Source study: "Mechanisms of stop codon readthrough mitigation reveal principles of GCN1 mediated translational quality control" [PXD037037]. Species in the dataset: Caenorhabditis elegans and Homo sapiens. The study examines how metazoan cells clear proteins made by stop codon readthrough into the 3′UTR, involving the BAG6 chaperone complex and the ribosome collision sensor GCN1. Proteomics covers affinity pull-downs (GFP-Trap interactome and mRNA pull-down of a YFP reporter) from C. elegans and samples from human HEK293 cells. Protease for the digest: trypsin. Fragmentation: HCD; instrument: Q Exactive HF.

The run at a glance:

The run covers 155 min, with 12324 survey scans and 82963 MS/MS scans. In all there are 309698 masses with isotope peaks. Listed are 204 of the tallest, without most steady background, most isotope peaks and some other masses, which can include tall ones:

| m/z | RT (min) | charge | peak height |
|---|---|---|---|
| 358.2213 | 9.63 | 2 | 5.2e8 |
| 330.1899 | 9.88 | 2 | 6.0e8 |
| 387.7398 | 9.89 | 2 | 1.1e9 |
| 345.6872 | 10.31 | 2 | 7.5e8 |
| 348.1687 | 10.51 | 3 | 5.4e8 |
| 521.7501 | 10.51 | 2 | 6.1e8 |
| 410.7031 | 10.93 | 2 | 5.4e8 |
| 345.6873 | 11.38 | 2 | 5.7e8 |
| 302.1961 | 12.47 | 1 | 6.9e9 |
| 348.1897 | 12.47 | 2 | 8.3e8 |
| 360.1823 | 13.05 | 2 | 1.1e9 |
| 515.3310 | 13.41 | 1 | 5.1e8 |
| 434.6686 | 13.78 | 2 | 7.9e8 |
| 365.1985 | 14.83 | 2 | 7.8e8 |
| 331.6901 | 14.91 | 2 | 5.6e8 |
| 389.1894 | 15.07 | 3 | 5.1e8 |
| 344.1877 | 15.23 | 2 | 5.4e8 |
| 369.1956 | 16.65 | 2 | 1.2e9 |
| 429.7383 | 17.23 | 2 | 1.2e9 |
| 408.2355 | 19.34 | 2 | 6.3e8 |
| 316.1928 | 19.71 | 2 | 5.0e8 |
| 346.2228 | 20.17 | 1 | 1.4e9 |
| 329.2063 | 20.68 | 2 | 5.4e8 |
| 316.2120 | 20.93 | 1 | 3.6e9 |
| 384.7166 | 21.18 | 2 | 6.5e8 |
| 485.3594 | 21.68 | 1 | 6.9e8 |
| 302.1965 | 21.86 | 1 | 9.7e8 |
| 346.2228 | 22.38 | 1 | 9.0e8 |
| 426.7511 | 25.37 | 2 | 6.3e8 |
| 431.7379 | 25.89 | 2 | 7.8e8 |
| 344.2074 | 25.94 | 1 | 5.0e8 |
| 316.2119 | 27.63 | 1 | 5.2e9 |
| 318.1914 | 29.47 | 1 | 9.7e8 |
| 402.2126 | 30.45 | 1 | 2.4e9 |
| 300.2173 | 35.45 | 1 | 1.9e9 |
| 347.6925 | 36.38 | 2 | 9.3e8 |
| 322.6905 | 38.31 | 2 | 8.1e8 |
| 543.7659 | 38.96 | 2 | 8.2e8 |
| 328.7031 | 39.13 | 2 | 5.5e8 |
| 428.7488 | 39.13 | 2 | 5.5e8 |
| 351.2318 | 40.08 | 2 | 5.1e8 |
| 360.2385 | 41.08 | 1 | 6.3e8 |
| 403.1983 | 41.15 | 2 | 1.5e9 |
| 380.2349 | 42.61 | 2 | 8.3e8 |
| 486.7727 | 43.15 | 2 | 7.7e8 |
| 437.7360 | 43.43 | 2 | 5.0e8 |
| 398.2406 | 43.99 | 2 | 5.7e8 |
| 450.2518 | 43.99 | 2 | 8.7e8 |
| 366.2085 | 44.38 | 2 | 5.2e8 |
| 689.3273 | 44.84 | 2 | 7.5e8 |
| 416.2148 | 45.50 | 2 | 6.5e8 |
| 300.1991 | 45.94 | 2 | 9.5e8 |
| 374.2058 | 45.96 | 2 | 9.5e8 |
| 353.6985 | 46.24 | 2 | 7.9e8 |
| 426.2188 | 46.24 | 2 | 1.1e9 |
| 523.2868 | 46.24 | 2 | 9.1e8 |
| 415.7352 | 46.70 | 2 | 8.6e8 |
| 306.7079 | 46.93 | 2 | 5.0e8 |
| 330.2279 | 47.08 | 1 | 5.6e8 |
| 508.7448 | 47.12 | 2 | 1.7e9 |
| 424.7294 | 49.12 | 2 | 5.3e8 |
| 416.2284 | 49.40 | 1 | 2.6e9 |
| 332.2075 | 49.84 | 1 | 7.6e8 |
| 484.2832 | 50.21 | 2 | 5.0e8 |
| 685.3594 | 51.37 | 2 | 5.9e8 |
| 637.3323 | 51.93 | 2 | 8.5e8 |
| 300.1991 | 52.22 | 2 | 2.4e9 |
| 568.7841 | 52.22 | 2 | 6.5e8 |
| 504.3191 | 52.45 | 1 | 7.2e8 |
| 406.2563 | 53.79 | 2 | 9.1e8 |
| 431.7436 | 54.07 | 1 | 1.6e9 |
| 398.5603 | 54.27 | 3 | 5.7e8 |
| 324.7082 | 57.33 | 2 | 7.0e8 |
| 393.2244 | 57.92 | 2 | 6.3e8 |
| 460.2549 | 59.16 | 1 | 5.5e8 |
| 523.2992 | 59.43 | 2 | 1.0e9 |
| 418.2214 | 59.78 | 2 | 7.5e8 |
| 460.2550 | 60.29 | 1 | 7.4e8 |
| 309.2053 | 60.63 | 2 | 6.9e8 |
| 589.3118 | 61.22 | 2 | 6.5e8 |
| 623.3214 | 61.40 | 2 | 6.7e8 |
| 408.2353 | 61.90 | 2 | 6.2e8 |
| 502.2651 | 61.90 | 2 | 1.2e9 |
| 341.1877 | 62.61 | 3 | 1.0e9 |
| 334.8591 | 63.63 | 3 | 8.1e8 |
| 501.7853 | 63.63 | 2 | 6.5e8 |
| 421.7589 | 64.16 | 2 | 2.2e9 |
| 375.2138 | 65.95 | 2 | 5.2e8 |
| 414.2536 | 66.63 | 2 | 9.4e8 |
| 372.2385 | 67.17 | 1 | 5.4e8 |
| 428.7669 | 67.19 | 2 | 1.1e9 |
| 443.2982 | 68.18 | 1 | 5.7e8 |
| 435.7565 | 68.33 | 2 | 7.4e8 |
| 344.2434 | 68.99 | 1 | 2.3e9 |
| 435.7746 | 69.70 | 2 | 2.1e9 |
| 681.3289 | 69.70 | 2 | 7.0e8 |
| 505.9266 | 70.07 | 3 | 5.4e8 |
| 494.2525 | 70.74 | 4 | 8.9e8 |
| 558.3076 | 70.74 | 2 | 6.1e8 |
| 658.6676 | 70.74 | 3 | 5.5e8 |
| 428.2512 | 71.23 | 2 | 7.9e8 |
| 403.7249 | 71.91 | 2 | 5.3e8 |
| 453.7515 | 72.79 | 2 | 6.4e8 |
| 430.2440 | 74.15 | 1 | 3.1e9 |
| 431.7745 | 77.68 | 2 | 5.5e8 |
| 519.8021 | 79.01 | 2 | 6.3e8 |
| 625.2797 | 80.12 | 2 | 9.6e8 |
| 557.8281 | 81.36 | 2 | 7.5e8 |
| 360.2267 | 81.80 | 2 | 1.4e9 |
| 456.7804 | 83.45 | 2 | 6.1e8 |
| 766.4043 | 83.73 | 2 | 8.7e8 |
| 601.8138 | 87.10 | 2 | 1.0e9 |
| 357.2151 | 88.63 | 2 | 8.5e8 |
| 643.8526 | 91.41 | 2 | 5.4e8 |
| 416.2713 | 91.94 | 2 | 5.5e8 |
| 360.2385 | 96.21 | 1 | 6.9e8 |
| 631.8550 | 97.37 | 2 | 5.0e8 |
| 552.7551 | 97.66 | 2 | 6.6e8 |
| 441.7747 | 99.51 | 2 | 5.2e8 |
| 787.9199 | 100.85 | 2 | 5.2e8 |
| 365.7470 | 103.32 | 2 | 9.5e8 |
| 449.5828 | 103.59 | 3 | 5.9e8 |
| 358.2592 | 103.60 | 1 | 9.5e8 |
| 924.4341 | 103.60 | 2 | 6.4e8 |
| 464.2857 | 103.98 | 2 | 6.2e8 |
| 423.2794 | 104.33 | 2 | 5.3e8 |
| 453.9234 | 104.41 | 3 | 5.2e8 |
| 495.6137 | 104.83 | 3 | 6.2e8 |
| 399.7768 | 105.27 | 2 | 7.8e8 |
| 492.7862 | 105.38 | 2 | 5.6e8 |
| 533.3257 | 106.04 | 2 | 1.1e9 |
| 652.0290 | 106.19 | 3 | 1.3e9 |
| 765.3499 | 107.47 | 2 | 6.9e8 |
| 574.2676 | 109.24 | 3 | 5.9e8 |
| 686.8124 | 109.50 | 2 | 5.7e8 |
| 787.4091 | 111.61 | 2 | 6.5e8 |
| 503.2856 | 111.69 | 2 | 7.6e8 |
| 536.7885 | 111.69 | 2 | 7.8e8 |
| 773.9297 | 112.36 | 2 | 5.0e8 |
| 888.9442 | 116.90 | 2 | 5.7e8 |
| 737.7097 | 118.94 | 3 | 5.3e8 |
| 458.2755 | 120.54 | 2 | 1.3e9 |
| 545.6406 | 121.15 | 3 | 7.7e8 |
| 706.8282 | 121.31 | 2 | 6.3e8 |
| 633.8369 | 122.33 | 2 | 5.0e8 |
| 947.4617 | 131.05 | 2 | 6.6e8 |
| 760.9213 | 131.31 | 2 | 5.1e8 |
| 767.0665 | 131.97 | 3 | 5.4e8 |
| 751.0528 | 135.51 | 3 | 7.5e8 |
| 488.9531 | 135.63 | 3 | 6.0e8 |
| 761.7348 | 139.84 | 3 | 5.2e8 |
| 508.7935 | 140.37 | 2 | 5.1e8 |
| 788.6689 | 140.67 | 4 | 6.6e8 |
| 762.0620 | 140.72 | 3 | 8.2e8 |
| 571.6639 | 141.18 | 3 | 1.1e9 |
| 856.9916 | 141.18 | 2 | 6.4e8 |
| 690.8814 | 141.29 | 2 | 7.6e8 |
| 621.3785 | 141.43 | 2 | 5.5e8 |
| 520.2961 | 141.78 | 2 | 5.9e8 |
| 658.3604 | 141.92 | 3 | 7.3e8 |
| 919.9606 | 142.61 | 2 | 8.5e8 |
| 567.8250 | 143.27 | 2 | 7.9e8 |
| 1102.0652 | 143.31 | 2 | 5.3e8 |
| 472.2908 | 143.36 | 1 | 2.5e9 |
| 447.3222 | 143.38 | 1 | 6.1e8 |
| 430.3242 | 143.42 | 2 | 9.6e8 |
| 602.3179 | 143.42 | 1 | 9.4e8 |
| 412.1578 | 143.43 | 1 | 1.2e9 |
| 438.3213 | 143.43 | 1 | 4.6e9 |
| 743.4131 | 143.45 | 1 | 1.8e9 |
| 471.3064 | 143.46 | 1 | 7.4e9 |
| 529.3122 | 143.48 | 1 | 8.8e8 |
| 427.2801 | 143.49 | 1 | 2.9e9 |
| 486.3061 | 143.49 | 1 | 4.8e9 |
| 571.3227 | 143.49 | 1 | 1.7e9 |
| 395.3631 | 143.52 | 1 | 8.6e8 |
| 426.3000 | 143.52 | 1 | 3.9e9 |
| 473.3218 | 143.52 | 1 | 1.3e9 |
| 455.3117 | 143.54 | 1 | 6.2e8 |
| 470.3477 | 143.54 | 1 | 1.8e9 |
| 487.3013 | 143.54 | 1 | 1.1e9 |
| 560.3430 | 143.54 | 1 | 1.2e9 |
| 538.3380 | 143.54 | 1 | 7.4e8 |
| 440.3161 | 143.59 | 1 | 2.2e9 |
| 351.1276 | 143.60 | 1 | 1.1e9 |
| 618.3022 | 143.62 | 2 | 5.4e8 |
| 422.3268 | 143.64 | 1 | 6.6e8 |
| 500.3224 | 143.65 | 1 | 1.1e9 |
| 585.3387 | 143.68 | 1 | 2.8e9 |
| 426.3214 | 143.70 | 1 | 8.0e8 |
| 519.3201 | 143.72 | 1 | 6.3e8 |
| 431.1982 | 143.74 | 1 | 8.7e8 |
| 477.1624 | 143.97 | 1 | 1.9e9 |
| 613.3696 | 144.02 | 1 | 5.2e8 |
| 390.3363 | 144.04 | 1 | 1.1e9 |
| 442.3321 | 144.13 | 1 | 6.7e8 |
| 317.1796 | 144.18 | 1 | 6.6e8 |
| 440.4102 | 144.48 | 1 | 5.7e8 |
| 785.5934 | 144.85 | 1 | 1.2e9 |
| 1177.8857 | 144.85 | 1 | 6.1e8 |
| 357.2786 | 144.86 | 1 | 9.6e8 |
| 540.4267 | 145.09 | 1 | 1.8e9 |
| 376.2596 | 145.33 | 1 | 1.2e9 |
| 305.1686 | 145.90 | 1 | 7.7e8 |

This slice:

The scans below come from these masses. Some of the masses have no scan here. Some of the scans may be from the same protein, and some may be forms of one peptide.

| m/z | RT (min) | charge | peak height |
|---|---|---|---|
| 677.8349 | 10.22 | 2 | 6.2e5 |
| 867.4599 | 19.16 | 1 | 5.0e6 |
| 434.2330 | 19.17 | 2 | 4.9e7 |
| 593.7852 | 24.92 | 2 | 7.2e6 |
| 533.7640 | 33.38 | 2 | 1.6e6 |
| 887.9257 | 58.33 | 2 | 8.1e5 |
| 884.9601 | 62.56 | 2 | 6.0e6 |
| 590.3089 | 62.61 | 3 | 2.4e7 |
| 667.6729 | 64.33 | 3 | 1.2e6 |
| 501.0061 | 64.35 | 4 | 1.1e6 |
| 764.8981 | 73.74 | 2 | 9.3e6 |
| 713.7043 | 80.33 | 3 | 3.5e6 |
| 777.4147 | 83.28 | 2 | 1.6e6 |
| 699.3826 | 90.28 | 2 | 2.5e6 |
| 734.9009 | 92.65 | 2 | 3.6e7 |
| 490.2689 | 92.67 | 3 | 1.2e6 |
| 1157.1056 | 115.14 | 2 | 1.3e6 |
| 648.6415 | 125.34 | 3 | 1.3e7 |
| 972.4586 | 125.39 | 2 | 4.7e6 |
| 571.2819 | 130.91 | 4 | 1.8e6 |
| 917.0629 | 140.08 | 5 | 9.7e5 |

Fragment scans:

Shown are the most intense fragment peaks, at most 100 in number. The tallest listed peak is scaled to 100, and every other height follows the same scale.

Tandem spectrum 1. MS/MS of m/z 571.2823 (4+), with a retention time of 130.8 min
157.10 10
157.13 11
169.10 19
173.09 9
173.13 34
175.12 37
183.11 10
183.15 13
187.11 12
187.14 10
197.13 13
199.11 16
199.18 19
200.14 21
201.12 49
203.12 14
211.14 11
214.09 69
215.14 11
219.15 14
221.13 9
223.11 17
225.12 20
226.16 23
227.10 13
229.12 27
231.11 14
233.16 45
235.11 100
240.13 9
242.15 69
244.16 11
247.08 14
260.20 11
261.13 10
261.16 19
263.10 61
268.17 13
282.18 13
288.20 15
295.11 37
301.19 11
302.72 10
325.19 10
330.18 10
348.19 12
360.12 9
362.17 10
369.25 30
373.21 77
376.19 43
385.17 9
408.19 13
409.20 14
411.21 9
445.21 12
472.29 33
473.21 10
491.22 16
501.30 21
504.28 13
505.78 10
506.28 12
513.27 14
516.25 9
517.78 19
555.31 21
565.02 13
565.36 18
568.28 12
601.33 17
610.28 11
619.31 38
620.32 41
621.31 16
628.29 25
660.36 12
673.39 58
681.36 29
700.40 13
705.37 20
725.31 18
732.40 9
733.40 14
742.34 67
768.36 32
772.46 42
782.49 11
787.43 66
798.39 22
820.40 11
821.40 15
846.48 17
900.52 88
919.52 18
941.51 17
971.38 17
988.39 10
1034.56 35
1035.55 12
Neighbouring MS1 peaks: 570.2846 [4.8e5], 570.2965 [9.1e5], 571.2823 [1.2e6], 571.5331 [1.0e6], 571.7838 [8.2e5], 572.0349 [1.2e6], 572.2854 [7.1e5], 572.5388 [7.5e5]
Annotation:
y3++ 187.11
b2 226.16
y4-H2O++ 242.15
internal TAK 301.19
internal FVT-H2O 330.18
internal FVT 348.19
internal DFV 362.17
y3 373.21
internal DFL 376.19
internal PTAD 385.17
y4 501.30
b5 513.27
y9++ 517.78
y5-NH3 555.31
b6-H2O 610.28
b6 628.29
y6 673.39
y12++ 705.37
b7-NH3 725.31
b7 742.34
y7 772.46
y8 919.52
b9-NH3 971.38
b9 988.39
y9 1034.56
Peptide call: KPTADDNMDFLDFVTAKPEK - 99%

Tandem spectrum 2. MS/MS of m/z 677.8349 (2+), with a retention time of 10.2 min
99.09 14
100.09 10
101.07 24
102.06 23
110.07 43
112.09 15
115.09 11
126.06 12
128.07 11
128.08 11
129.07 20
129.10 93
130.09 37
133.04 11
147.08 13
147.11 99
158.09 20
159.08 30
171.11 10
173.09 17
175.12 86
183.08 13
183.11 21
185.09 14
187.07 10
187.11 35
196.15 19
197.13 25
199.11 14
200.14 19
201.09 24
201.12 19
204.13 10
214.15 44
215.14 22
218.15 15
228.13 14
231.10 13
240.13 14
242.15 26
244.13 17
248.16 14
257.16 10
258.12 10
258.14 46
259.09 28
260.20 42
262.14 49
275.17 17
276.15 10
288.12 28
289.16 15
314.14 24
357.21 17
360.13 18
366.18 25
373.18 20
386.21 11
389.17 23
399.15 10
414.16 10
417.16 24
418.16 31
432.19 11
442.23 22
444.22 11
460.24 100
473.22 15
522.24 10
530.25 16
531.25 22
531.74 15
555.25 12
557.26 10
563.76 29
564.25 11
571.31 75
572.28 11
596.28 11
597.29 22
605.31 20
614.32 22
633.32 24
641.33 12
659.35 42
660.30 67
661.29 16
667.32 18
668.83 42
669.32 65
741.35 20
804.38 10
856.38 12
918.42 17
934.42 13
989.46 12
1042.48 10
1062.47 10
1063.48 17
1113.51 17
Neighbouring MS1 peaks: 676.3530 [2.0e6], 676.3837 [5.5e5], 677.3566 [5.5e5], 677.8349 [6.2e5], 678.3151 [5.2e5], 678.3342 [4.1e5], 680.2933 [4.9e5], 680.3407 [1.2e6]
Annotation:
a1 101.07
imm(E) 102.06
imm(H) 110.07
y1-H2O 129.10
y1-NH3 130.09
y1 147.11
a2 214.15
b2 242.15
y2-H2O 257.16
y2-NH3 258.14
y2 275.17
y3-H2O 386.21
b9-H2O++ 531.74
y9++ 557.26
b5-NH3 597.29
p-H2O++ 668.83
p-NH3++ 669.32
y6 741.35
y7 856.38
b8-NH3 934.42
y8 1042.48
b9-NH3 1063.48
y9 1113.51
Peptide call: QIAK[+58.0055]DHEAEQK - 75%

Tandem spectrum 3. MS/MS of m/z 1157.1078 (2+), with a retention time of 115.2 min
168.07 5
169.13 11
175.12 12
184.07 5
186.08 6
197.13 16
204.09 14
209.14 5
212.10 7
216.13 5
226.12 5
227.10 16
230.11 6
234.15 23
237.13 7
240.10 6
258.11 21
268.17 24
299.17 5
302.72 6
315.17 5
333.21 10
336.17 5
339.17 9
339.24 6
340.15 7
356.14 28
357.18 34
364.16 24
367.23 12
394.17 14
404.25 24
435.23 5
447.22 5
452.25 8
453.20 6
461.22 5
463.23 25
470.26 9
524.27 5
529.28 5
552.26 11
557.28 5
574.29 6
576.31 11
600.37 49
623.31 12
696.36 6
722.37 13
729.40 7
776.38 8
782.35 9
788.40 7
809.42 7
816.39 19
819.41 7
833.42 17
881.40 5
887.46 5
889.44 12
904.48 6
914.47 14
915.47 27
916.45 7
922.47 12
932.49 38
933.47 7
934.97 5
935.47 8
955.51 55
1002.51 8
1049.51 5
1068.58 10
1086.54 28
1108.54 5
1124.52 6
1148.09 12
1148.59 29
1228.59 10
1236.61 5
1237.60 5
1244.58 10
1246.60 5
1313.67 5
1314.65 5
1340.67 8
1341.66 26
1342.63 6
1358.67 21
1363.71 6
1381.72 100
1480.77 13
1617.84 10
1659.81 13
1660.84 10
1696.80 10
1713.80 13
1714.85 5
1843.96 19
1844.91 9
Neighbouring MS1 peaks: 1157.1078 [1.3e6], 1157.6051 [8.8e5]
Annotation:
internal VP-CO 169.13
internal VP 197.13
internal HV-CO 209.14
y2-H2O 216.13
internal PE 227.10
a2 230.11
y2 234.15
internal HV 237.13
b2-H2O 240.10
b2 258.11
internal PVA 268.17
y3 333.21
b3-H2O 339.17
b3-NH3 340.15
internal PEE 356.14
b3 357.18
internal PEH 364.16
internal PVAV 367.23
y4 404.25
b4-H2O 452.25
internal PEEP 453.20
internal PEHV 463.23
b4 470.26
internal PSEIP 524.27
internal PEEPV 552.26
y6 600.37
b11++ 623.31
b6 696.36
y7 729.40
y15++ 809.42
b7-NH3 816.39
b7 833.42
a8 904.48
b8-H2O 914.47
b8-NH3 915.47
y17++ 922.47
b8 932.49
y9 955.51
y10 1068.58
p-H2O++ 1148.09
p-NH3++ 1148.59
b11-NH3 1228.59
b12-H2O 1340.67
b12-NH3 1341.66
b12 1358.67
y13-H2O 1363.71
y13 1381.72
y14 1480.77
y15 1617.84
b15-NH3 1696.80
b15 1713.80
y17 1843.96
Peptide call: QEVLPEHVPSEIPEEPVAVSK - 99%

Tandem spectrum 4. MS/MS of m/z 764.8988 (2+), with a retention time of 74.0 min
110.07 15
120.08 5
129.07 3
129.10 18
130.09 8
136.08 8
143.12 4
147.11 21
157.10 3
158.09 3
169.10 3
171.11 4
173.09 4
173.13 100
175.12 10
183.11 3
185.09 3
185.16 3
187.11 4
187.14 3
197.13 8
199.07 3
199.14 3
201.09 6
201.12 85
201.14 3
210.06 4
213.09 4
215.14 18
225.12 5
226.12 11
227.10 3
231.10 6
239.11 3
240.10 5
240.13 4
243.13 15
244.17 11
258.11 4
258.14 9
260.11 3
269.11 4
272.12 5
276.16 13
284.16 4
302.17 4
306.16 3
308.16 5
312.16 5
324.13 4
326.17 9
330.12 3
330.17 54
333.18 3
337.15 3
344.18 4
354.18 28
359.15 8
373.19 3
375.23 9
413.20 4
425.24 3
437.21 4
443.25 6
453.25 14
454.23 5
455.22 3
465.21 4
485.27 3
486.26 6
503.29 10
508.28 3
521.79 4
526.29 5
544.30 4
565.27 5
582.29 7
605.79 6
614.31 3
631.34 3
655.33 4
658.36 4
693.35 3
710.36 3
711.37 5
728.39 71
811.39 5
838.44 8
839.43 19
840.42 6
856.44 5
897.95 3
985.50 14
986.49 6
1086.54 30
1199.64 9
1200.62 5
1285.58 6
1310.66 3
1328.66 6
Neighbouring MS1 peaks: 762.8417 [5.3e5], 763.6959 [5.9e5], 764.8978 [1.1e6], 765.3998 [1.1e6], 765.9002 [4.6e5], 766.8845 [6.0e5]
Annotation:
y1-H2O 129.10
y1-NH3 130.09
y1 147.11
a2 173.13
b2-H2O 183.11
internal LT-CO 187.14
internal LT-H2O 197.13
b2 201.12
internal TE-H2O 213.09
internal LT 215.14
internal LE-H2O 225.12
internal QP 226.12
internal TE 231.10
internal EQ-H2O 240.10
internal LE 243.13
internal EQ 258.11
y2-H2O 258.14
y2 276.16
a3 302.17
b3-H2O 312.16
internal ELT-H2O 326.17
b3 330.17
internal ELT 344.18
internal QPQ 354.18
internal TEQ 359.15
y3 375.23
b4-H2O 425.24
b4 443.25
internal PQQV 453.25
y4-H2O 485.27
y4-NH3 486.26
y4 503.29
b5-H2O 526.29
b5 544.30
internal PQQVE 582.29
y5-NH3 614.31
y5 631.34
b6-H2O 655.33
y6-NH3 711.37
y6 728.39
y7-H2O 838.44
y7-NH3 839.43
y8 985.50
y9 1086.54
y10 1199.64
y11-H2O 1310.66
y11 1328.66
Peptide call: SLELTEQPQQVEK - 99%

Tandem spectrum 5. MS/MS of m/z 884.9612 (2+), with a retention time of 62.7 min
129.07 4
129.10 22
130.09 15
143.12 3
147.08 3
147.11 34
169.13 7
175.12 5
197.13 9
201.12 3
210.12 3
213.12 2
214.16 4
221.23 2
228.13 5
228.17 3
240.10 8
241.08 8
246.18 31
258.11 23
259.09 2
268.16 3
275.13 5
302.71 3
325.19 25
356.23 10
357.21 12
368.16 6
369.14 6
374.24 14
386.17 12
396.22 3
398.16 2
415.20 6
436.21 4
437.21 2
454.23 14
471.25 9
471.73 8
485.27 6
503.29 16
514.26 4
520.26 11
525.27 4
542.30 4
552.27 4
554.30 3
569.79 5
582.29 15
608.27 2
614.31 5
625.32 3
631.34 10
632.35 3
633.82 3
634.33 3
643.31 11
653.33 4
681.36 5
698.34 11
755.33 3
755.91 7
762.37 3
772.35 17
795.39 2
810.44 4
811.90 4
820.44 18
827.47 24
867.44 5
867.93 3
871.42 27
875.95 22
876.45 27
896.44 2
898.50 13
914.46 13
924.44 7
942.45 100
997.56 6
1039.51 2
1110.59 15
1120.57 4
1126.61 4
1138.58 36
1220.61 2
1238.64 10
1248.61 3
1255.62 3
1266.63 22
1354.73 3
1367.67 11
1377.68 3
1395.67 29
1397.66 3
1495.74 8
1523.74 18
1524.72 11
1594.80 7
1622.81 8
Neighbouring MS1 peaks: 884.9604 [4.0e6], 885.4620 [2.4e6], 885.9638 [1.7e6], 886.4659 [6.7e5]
Annotation:
y1-H2O 129.10
y1-NH3 130.09
y1 147.11
internal PV-CO 169.13
internal PV 197.13
internal VQ 228.13
y2-H2O 228.17
internal QE-H2O 240.10
b2-H2O 241.08
y2 246.18
internal QE 258.11
b2 259.09
internal VAP 268.16
internal PVQ 325.19
y3-H2O 356.23
y3-NH3 357.21
internal QEQ-H2O 368.16
y3 374.24
internal QEQ 386.17
internal APVQ 396.22
b3-NH3 398.16
b3 415.20
b7++ 436.21
internal PVQE 454.23
b8++ 471.73
y4-H2O 485.27
y4 503.29
b4 514.26
b9++ 520.26
b10++ 569.79
internal PVQEQ 582.29
y5-NH3 614.31
y5 631.34
b11++ 633.82
b5 643.31
internal PVQEQV 681.36
b12++ 698.34
b6-NH3 755.33
y13++ 755.91
b13++ 762.37
b6 772.35
y7-NH3 810.44
b14++ 811.90
y14++ 820.44
y7 827.47
b7 871.42
p-H2O++ 875.95
p-NH3++ 876.45
y8 898.50
a8 914.46
b8-H2O 924.44
b8 942.45
y9 997.56
b9 1039.51
a10 1110.59
b10-H2O 1120.57
y10 1126.61
b10 1138.58
y11-NH3 1238.64
b11-H2O 1248.61
b11 1266.63
y12 1354.73
b12-H2O 1377.68
b12 1395.67
a13 1495.74
b13 1523.74
a14 1594.80
b14 1622.81
Peptide call: EERVEEVAPVQEQVK - 99%

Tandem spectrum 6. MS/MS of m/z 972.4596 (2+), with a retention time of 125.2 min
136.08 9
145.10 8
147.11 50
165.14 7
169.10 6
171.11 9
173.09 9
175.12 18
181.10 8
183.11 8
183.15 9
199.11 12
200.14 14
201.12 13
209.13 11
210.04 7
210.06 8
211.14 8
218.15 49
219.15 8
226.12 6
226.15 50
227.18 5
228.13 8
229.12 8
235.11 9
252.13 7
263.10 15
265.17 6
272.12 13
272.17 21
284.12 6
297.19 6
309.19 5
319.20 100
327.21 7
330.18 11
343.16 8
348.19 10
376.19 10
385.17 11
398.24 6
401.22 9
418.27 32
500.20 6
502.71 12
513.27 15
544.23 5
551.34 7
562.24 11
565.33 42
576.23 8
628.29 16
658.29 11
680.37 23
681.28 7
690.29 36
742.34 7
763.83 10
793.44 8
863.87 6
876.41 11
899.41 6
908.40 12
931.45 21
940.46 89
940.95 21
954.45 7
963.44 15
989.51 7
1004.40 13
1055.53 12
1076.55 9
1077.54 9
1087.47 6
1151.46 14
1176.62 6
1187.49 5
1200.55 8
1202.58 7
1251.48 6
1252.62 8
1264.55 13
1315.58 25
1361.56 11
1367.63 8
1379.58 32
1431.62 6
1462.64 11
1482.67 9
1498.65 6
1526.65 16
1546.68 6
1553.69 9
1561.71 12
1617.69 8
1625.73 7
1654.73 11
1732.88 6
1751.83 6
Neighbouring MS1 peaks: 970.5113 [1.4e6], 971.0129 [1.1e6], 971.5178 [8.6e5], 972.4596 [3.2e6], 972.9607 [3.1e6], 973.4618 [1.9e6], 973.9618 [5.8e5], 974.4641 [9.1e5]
Relative to scan 1, the neutral mass is about 338.20 Da lighter. Recurring here: that scan's b2, b5, b6 and b7.
Annotation:
internal TA-CO 145.10
y1 147.11
internal PT-CO 171.11
internal TA 173.09
internal PT-H2O 181.10
internal PT 199.11
y2-H2O 200.14
y2-NH3 201.12
b2-NH3 209.13
y2 218.15
b2 226.15
internal LD 229.12
internal DF-CO 235.11
internal DF 263.10
b3-H2O 309.19
y3 319.20
b3 327.21
internal FVT-H2O 330.18
internal FVT 348.19
internal DFL 376.19
internal PTAD 385.17
b4 398.24
y4 418.27
internal PTADD 500.20
b9++ 502.71
b5 513.27
y5 565.33
b10++ 576.23
b6 628.29
y6 680.37
b12-H2O++ 681.28
b12++ 690.29
b7 742.34
b13++ 763.83
y7 793.44
b15++ 863.87
y16-CH4SO++ 876.41
b16++ 899.41
y16++ 908.40
p-CH4SO++ 940.46
p-H2O++ 963.44
b9 1004.40
y9 1055.53
b10-CH4SO 1087.47
b10 1151.46
b11-CH4SO 1200.55
y10 1202.58
y11-CH4SO 1252.62
b11 1264.55
b12-CH4SO 1315.58
b12-H2O 1361.56
b12 1379.58
y12 1431.62
y13-CH4SO 1482.67
a13 1498.65
b13 1526.65
y13 1546.68
b14-CH4SO 1561.71
y14 1617.69
b14 1625.73
Peptide call: KPTADDNM[+15.9949]DFLDFVTAK - 99%

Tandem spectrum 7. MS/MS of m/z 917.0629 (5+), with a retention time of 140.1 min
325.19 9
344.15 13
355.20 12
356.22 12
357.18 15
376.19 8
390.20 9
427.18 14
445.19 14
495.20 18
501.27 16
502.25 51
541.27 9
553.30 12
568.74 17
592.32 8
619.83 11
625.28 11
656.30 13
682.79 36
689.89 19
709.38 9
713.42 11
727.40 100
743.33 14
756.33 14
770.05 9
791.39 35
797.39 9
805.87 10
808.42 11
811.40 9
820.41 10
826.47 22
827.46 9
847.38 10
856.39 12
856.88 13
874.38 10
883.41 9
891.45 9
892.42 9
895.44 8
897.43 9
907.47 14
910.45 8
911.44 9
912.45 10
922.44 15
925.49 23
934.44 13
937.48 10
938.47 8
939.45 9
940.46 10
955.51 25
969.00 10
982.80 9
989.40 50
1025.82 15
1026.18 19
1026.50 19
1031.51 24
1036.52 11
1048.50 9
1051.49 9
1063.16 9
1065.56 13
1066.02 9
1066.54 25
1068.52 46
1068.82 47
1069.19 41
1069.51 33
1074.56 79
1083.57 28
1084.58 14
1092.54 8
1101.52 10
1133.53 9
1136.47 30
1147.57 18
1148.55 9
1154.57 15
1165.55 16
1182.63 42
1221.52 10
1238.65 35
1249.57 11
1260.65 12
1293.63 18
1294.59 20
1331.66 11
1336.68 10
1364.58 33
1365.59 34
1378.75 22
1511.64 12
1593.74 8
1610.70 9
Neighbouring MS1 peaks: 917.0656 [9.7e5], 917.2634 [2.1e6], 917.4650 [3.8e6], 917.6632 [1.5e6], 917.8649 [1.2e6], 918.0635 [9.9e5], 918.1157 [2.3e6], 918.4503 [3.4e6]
Annotation:
internal QPV 325.19
y6-H2O++ 355.20
internal EQV 357.18
internal DFL 376.19
b9++ 495.20
y4 502.25
b5 541.27
b10++ 568.74
b11++ 625.28
b6 656.30
b12++ 682.79
y12++ 689.89
y6-H2O 709.38
y6 727.40
b7 743.33
b13++ 756.33
b14++ 805.87
y7 826.47
b15-H2O++ 847.38
b15++ 856.39
b8 874.38
y8-H2O 937.48
y8-NH3 938.47
y8 955.51
b26+++ 982.80
b9 989.40
b27+++ 1025.82
y9-H2O 1065.56
y9-NH3 1066.54
b28+++ 1068.52
y9 1083.57
b10 1136.47
y10 1182.63
b11 1249.57
b12 1364.58
b12 M+1 1365.59
y12 1378.75
b13 1511.64
b28-NH3++ 1593.74
b14 1610.70
Peptide call: RPTADDSMDFLDFVTAKPEKPEQVVEEQPVVQEVPKPEEK - 99%

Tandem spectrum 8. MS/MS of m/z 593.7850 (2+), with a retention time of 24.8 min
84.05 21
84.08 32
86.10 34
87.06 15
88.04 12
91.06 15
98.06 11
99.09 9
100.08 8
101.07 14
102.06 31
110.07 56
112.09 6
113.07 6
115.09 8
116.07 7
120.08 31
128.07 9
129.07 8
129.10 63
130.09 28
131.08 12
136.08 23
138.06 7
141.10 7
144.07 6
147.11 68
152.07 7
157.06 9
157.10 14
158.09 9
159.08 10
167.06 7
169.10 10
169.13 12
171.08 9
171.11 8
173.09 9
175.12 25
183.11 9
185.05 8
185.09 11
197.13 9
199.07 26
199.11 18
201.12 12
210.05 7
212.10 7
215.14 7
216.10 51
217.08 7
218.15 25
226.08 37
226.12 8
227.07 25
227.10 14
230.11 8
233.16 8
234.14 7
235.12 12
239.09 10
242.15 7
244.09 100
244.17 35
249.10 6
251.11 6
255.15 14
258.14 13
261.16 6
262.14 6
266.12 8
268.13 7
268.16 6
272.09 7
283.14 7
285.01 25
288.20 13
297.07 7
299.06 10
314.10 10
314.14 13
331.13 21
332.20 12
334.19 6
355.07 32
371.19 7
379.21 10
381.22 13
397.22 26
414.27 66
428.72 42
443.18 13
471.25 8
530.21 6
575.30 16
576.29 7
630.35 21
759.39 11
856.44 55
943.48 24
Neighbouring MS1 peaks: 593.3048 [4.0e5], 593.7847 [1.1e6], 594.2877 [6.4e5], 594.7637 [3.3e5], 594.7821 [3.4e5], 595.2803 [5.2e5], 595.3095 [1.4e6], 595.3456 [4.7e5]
Annotation:
imm(E-H2O) 84.05
imm(K-NH3) 84.08
a1 87.06
imm(E) 102.06
y1-H2O 129.10
y1-NH3 130.09
y1 147.11
y2-NH3 201.12
a2 216.10
y2 218.15
b2-H2O 226.08
b2-NH3 227.07
b2 244.09
internal PVA 268.16
b3-NH3 314.10
internal ESP 314.14
b3 331.13
y7-H2O++ 371.19
y4 414.27
y8++ 428.72
internal ESPE 443.18
y6 630.35
y7 759.39
y8 856.44
y9 943.48
Peptide call: NESPESEPVAK - 99%

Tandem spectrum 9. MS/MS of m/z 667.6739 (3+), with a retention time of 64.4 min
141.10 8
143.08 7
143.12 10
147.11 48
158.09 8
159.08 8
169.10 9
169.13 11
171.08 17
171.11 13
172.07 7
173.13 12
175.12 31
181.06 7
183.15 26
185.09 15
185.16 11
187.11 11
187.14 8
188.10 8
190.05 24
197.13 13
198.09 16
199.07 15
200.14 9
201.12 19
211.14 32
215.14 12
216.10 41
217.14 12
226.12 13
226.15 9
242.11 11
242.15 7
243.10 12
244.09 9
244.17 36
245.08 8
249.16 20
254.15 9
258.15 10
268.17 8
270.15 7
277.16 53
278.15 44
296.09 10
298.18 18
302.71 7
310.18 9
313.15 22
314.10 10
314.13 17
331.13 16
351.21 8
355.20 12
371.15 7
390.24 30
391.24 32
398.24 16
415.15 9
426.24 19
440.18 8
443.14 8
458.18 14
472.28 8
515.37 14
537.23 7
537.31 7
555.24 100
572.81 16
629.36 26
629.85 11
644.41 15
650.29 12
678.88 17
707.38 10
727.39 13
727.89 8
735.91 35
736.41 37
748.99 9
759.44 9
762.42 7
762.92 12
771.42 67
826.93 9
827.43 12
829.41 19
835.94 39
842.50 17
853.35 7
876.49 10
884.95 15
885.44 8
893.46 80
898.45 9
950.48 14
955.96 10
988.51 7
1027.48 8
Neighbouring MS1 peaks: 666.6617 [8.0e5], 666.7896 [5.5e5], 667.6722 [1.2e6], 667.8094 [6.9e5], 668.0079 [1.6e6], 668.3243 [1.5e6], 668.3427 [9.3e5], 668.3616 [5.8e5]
Annotation:
y1 147.11
a2 188.10
b2-H2O 198.09
b2-NH3 199.07
b2 216.10
b3-NH3 314.10
b3 331.13
internal ANVI 398.24
b4-NH3 443.14
y4 515.37
y9++ 572.81
y10++ 629.36
y5 644.41
y11++ 678.88
y12-NH3++ 727.39
y12++ 735.91
y12++ M+1 736.41
y6 759.44
y13-H2O++ 762.42
y13-NH3++ 762.92
y13++ 771.42
y14-H2O++ 826.93
y14-NH3++ 827.43
y14++ 835.94
y15-NH3++ 884.95
y15++ 893.46
y16++ 950.48
y8 988.51
Peptide call: TNDEANVIRNDDEIRVK - 99%

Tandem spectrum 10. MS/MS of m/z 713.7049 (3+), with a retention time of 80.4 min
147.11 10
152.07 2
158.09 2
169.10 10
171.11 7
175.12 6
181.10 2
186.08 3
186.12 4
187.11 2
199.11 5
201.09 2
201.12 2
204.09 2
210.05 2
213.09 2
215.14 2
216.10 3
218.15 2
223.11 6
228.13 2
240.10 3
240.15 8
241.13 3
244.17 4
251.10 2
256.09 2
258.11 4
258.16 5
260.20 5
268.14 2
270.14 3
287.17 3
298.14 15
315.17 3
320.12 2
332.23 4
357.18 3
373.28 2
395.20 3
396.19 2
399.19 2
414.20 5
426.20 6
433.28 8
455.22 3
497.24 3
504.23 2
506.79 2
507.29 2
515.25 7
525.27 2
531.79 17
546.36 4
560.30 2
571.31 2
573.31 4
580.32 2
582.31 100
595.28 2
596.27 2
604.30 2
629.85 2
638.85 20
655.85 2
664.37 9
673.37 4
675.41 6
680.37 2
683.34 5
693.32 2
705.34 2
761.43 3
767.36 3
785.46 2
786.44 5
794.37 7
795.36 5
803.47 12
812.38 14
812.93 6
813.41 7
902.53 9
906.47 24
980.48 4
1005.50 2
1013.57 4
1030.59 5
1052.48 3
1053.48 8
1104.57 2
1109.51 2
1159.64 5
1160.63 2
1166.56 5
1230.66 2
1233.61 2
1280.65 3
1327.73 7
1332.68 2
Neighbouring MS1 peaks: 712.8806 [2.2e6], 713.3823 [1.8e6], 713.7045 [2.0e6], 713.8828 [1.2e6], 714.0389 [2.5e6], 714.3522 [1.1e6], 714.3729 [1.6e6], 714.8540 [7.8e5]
Annotation:
y1 147.11
a2 171.11
b2-H2O 181.10
b2 199.11
internal TPA 270.14
internal TGK 287.17
internal PAE 298.14
y3 332.23
internal EQV 357.18
b4-H2O 396.19
internal TPAE 399.19
b4 414.20
internal PAEQ 426.20
y4 433.28
b5-H2O 497.24
y9-H2O++ 506.79
y9-NH3++ 507.29
b5 515.25
internal PAEQV 525.27
y5 546.36
y10-H2O++ 571.31
y10++ 580.32
b6-NH3 595.28
y12-NH3++ 655.85
y12++ 664.37
y6 675.41
b7 683.34
y7-H2O 785.46
y7-NH3 786.44
b8-H2O 794.37
b8-NH3 795.36
y7 803.47
b8 812.38
y15++ 812.93
y8 902.53
b10 980.48
y9-NH3 1013.57
y9 1030.59
b11 1109.51
y10 1159.64
y11 1230.66
y12 1327.73
Peptide call: TPTNTPAEPAEQVQEITGKK - 99%

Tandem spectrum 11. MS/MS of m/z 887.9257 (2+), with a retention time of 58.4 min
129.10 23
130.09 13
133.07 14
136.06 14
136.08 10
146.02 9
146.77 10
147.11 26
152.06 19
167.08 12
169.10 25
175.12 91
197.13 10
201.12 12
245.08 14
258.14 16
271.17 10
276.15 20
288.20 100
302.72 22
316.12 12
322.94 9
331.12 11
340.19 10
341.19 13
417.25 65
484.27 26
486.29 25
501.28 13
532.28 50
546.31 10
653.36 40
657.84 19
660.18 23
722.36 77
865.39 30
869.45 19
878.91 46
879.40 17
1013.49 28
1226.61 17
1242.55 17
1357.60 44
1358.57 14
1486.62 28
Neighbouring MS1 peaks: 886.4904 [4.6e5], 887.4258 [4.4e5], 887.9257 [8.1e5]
Annotation:
y1 175.12
internal DE 245.08
y2-NH3 271.17
y2 288.20
internal DEA 316.12
b3 331.12
y3 417.25
y4 532.28
y11++ 657.84
y12++ 722.36
p-NH3++ 878.91
b9 1013.49
y10-NH3 1226.61
b11 1242.55
b12 1357.60
b13 1486.62
Peptide call: TNDEANVIRNDDEIR as its M+1 isotope - 99%

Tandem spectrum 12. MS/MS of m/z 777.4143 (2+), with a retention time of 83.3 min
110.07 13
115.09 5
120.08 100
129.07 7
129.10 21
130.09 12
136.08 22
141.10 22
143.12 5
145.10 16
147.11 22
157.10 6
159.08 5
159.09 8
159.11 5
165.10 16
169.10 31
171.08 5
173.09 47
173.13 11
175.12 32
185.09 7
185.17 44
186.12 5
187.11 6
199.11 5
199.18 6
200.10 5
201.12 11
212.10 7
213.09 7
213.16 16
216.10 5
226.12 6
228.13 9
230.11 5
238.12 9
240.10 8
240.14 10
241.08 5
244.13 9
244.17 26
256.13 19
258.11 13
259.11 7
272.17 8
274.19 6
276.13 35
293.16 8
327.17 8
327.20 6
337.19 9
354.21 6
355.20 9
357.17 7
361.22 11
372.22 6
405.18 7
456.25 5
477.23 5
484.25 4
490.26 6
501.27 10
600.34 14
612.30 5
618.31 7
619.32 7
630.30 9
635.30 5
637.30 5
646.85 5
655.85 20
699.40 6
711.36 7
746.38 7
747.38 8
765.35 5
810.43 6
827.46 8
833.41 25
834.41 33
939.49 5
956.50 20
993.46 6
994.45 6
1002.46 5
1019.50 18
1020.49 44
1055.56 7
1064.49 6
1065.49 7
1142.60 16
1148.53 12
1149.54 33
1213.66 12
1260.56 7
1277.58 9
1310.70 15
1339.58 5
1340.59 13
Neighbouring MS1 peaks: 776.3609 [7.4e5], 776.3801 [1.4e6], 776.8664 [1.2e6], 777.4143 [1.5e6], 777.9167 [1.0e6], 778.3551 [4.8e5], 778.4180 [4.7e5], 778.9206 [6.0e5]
Annotation:
y1-H2O 129.10
y1-NH3 130.09
a2 145.10
y1 147.11
b2 173.09
b3-H2O 226.12
internal PAS-H2O 238.12
internal AAP 240.14
b3 244.13
y2 244.17
internal PAS 256.13
internal APAS 327.17
internal QVV 327.20
y3-H2O 354.21
y3-NH3 355.20
internal VEQ 357.17
y3 372.22
internal VEQV 456.25
y4 501.27
y5 600.34
internal PASVEQ 612.30
y12-H2O++ 646.85
y12++ 655.85
y6 699.40
y7-NH3 810.43
y7 827.46
y8 956.50
y9 1055.56
y10 1142.60
y12 1310.70
Peptide call: TAAPASVEQVVEQPK - 99%

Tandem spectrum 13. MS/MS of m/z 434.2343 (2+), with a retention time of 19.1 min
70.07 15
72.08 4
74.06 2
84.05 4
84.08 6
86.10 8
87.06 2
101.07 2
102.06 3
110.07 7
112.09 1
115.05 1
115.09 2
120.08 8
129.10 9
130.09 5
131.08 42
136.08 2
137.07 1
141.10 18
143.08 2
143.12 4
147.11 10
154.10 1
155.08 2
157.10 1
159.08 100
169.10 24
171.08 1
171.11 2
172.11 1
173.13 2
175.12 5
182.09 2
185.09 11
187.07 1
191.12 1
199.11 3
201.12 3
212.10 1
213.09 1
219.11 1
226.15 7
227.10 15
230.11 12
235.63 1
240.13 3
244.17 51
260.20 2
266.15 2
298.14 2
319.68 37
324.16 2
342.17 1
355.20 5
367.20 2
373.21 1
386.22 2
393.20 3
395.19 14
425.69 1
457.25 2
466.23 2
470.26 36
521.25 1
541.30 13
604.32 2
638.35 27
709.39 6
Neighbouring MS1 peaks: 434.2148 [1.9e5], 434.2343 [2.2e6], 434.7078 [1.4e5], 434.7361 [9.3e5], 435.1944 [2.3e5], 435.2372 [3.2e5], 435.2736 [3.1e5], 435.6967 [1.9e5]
Annotation:
imm(P) 70.07
imm(E-H2O) 84.05
imm(K-NH3) 84.08
imm(E) 102.06
internal AA-CO 115.09
y1-H2O 129.10
y1-NH3 130.09
a2 131.08
internal AP-CO 141.10
internal AA 143.08
y1 147.11
b2 159.08
internal AP 169.10
internal PE-CO 199.11
b3-H2O 212.10
y2-H2O 226.15
internal PE 227.10
b3 230.11
y4++ 235.63
internal AAP 240.13
y2 244.17
internal PAP 266.15
internal APE 298.14
y6++ 319.68
internal PEP 324.16
y7++ 355.20
y3 373.21
internal PAPE 395.19
y4 470.26
y5 541.30
y6 638.35
y7 709.39
Peptide call: SAAPAPEPK - 99%

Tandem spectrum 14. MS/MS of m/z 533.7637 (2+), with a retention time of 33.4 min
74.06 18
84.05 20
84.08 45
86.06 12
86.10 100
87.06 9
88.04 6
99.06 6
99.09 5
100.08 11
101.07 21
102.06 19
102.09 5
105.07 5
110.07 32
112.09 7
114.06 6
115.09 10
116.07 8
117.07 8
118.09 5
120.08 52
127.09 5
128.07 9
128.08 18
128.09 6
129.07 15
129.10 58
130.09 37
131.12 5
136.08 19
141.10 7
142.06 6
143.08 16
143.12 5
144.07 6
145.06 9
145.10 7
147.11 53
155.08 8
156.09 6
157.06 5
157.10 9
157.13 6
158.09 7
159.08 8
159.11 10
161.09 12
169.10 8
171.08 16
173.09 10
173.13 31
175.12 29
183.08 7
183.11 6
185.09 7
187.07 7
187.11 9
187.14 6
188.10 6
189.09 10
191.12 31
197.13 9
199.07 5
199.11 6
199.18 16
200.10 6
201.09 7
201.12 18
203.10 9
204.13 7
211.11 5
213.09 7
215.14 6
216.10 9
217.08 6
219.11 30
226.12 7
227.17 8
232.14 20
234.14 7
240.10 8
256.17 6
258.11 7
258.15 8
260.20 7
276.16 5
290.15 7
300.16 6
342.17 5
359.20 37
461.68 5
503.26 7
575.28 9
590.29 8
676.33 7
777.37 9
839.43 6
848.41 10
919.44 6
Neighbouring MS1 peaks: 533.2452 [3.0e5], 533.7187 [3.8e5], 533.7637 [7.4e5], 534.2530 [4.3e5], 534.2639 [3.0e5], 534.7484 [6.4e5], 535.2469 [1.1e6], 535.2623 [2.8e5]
Annotation:
imm(T) 74.06
imm(D) 88.04
imm(R-NH3) 112.09
imm(F) 120.08
y1-NH3 158.09
y1 175.12
a2 191.12
b2 219.11
b3 290.15
y3-NH3 342.17
y3 359.20
y5 575.28
y6 676.33
y7 777.37
y8 848.41
y9 919.44
Peptide call: FAATTTDPSR - 99%

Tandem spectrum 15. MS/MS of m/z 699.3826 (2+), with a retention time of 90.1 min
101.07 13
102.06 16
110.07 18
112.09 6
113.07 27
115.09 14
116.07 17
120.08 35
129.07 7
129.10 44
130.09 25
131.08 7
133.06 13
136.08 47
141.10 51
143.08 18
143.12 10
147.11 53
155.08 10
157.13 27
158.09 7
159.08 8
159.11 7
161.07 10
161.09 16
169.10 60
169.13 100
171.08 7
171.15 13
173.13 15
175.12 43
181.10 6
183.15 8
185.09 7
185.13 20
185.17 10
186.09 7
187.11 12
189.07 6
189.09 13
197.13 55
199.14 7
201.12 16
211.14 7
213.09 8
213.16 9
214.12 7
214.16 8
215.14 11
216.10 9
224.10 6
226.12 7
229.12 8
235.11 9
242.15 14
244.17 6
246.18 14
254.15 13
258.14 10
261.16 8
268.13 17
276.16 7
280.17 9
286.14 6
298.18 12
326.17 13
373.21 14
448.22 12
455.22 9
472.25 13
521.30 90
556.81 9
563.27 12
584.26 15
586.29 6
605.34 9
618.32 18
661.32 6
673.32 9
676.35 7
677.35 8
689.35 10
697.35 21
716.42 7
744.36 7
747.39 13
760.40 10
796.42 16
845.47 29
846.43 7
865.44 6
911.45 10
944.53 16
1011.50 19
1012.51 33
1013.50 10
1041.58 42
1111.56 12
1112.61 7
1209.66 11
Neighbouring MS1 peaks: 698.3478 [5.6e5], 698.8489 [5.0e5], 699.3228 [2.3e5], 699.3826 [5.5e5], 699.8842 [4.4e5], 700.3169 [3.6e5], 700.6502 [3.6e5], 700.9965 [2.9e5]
Annotation:
imm(E) 102.06
y1-H2O 129.10
y1-NH3 130.09
y1 147.11
a2 161.09
b2-H2O 171.08
b2 189.09
y2 246.18
a3 258.14
b3-H2O 268.13
b3 286.14
internal PVE 326.17
internal PVEE 455.22
y9++ 521.30
y10++ 556.81
internal PVEEE 584.26
y11++ 605.34
y6 716.42
y7 845.47
y8 944.53
y9 1041.58
y10 1112.61
y11 1209.66
Peptide call: STPAPVEEEIVVK - 99%

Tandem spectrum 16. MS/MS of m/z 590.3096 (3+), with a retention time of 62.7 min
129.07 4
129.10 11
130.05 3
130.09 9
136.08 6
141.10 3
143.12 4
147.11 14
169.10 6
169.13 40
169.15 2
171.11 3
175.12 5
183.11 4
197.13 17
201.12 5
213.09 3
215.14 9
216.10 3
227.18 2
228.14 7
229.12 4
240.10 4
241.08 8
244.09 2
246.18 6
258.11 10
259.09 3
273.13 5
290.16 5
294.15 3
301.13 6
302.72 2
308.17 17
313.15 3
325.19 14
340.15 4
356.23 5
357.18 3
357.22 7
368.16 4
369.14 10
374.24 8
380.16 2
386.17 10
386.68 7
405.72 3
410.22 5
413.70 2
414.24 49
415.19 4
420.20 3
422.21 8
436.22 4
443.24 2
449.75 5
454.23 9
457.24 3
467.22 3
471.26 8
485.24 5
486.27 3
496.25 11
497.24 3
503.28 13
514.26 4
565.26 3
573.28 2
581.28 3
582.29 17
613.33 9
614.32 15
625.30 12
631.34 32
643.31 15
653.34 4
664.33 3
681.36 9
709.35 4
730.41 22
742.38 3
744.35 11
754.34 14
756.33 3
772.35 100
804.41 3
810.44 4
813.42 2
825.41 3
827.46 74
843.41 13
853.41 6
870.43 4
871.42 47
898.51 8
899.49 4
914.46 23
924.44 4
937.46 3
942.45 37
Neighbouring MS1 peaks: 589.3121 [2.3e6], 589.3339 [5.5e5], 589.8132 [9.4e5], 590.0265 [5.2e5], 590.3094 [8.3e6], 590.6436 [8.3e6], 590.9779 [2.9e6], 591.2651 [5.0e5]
The same neutral mass as scan 5, at another charge and at about the same time. Recurring here: scan 5's b8, y1, y2, y3, y4, y5, y7 and y8.
Annotation:
y1-H2O 129.10
y1-NH3 130.09
internal AP-CO 141.10
internal VA-CO 143.12
y1 147.11
internal AP 169.10
internal PV-CO 169.13
internal VA 171.11
internal PV 197.13
internal VE-CO 201.12
internal VQ 228.14
internal VE 229.12
internal QE-H2O 240.10
b2-H2O 241.08
y2 246.18
internal QE 258.11
b2 259.09
b5-H2O++ 313.15
internal PVQ 325.19
y3-H2O 356.23
internal VQE 357.18
y3-NH3 357.22
internal QEQ-H2O 368.16
y3 374.24
internal QEQ 386.17
b6++ 386.68
y7-NH3++ 405.72
y7++ 414.24
b3 415.19
b7++ 436.22
y8++ 449.75
internal PVQE 454.23
internal VQEQ 485.24
a4 486.27
b4-H2O 496.25
y4 503.28
b4 514.26
internal PVQEQ 582.29
y5-H2O 613.33
y5-NH3 614.32
b5-H2O 625.30
y5 631.34
b5 643.31
internal PVQEQV 681.36
y6 730.41
a6 744.35
b6-H2O 754.34
b6 772.35
y7-NH3 810.44
y7 827.46
b7-H2O 853.41
b7 871.42
y8 898.51
a8 914.46
b8-H2O 924.44
b8 942.45
Peptide call: EERVEEVAPVQEQVK - 99%

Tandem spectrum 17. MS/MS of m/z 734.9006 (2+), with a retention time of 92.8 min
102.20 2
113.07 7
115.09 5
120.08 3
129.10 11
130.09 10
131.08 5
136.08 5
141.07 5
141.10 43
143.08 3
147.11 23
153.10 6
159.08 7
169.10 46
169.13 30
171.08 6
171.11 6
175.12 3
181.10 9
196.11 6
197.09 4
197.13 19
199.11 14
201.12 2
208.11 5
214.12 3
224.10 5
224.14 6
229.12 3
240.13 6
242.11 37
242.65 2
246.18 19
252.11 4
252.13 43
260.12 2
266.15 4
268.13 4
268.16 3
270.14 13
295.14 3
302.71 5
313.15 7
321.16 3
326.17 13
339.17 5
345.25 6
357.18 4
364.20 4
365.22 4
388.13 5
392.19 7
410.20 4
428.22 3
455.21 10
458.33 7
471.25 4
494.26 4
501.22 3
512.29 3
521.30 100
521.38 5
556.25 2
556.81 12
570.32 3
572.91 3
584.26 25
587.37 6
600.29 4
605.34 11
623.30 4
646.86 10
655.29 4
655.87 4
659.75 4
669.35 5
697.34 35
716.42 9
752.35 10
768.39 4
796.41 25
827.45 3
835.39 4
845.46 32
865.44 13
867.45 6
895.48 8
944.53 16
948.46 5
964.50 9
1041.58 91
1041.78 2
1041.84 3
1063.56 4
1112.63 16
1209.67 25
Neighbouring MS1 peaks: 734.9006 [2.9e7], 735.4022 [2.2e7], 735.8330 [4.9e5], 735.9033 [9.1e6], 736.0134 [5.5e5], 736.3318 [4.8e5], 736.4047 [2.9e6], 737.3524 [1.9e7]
Relative to scan 15, this peptide measures about 71.04 Da heavier. Recurring here: scan 15's y7, y8, y9, y9++, y10, y10++, y11 and y11++. Moved by the same mass: that scan's b2 to 260.12 (b3 here), b3 to 357.18 (b4 here).
Annotation:
y1-H2O 129.10
y1-NH3 130.09
a2 131.08
b2-H2O 141.07
internal PA-CO 141.10
y1 147.11
b2 159.08
internal PA 169.10
internal PV-CO 169.13
internal TP-CO 171.11
internal TP-H2O 181.10
internal PV 197.13
internal TP 199.11
internal VE-CO 201.12
internal VE 229.12
b3-H2O 242.11
y2 246.18
internal TPA-H2O 252.13
b3 260.12
internal PAP 266.15
internal APV 268.16
internal TPA 270.14
internal PVE 326.17
b4-H2O 339.17
y3 345.25
b4 357.18
internal PAPV 365.22
internal EEE 388.13
b5-H2O 410.20
b5 428.22
internal PVEE 455.21
y4 458.33
internal EEIV 471.25
internal PAPVE 494.26
internal EEEI 501.22
y9-H2O++ 512.29
y9++ 521.30
y10++ 556.81
internal PVEEE 584.26
y5 587.37
y11++ 605.34
internal PAPVEE 623.30
y12-H2O++ 646.86
y12++ 655.87
internal PVEEEI 697.34
y6 716.42
y7-H2O 827.45
y7 845.46
y8 944.53
y9 1041.58
y10 1112.63
y11 1209.67
Peptide call: ASTPAPVEEEIVVK - 99%

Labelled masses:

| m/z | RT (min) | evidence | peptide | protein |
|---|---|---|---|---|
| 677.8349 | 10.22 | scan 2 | QIAK[+58.0055]DHEAEQK (uncertain) | Nucleolar protein 16 (A0A4V0IKJ7), if the peptide is right |
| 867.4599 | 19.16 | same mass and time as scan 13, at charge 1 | SAAPAPEPK | Nucleolar protein 16 (A0A4V0IKJ7) |
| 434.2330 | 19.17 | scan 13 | SAAPAPEPK | Nucleolar protein 16 (A0A4V0IKJ7) |
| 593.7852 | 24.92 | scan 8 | NESPESEPVAK | Nucleolar protein 16 (A0A4V0IKJ7) |
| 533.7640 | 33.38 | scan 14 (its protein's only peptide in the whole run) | FAATTTDPSR | sinh-1 (rests on one peptide) |
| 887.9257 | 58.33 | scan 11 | TNDEANVIRNDDEIR as its M+1 isotope | rpb-7 |
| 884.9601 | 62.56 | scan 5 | EERVEEVAPVQEQVK | Nucleolar protein 16 (A0A4V0IKJ7) |
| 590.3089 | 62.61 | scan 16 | EERVEEVAPVQEQVK | Nucleolar protein 16 (A0A4V0IKJ7) |
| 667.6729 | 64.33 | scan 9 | TNDEANVIRNDDEIRVK | rpb-7 |
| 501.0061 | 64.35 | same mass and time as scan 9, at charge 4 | TNDEANVIRNDDEIRVK | rpb-7 |
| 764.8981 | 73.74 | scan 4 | SLELTEQPQQVEK | Nucleolar protein 16 (A0A4V0IKJ7) |
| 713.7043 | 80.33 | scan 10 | TPTNTPAEPAEQVQEITGKK | Nucleolar protein 16 (A0A4V0IKJ7) |
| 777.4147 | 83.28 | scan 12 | TAAPASVEQVVEQPK | Nucleolar protein 16 (A0A4V0IKJ7) |
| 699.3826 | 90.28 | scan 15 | STPAPVEEEIVVK | Nucleolar protein 16 (A0A4V0IKJ7) |
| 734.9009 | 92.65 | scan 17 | ASTPAPVEEEIVVK | Nucleolar protein 16 (A0A4V0IKJ7) |
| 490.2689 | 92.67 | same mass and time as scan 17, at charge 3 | ASTPAPVEEEIVVK | Nucleolar protein 16 (A0A4V0IKJ7) |
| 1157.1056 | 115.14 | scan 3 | QEVLPEHVPSEIPEEPVAVSK | Nucleolar protein 16 (A0A4V0IKJ7) |
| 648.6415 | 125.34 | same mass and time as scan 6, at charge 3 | KPTADDNM[+15.9949]DFLDFVTAK | Nucleolar protein 16 (A0A4V0IKJ7) |
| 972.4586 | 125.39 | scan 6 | KPTADDNM[+15.9949]DFLDFVTAK | Nucleolar protein 16 (A0A4V0IKJ7) |
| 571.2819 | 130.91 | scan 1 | KPTADDNMDFLDFVTAKPEK | Nucleolar protein 16 (A0A4V0IKJ7) |
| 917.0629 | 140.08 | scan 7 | RPTADDSMDFLDFVTAKPEKPEQVVEEQPVVQEVPKPEEK | Nucleolar protein 16 (A0A4V0IKJ7) |

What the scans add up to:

- Scans 1, 3, 4, 5, 6, 7, 8, 10, 12, 13, 15, 16 and 17: 12 peptides of Nucleolar protein 16 (CELE_F49E2.5, A0A4V0IKJ7). These scans cover residues 57-69, 167-180, 187-215, 228-242, 322-338, 535-549, 567-606, 623-633, 671-691 and 819-838 of its 1316 residues. Scan 2 may belong here too.
- Scans 9 and 11: 2 peptides of DNA-directed RNA polymerase II subunit RPB7 (rpb-7, Q9N3C9). These scans cover residues 153-169 of its 197 residues.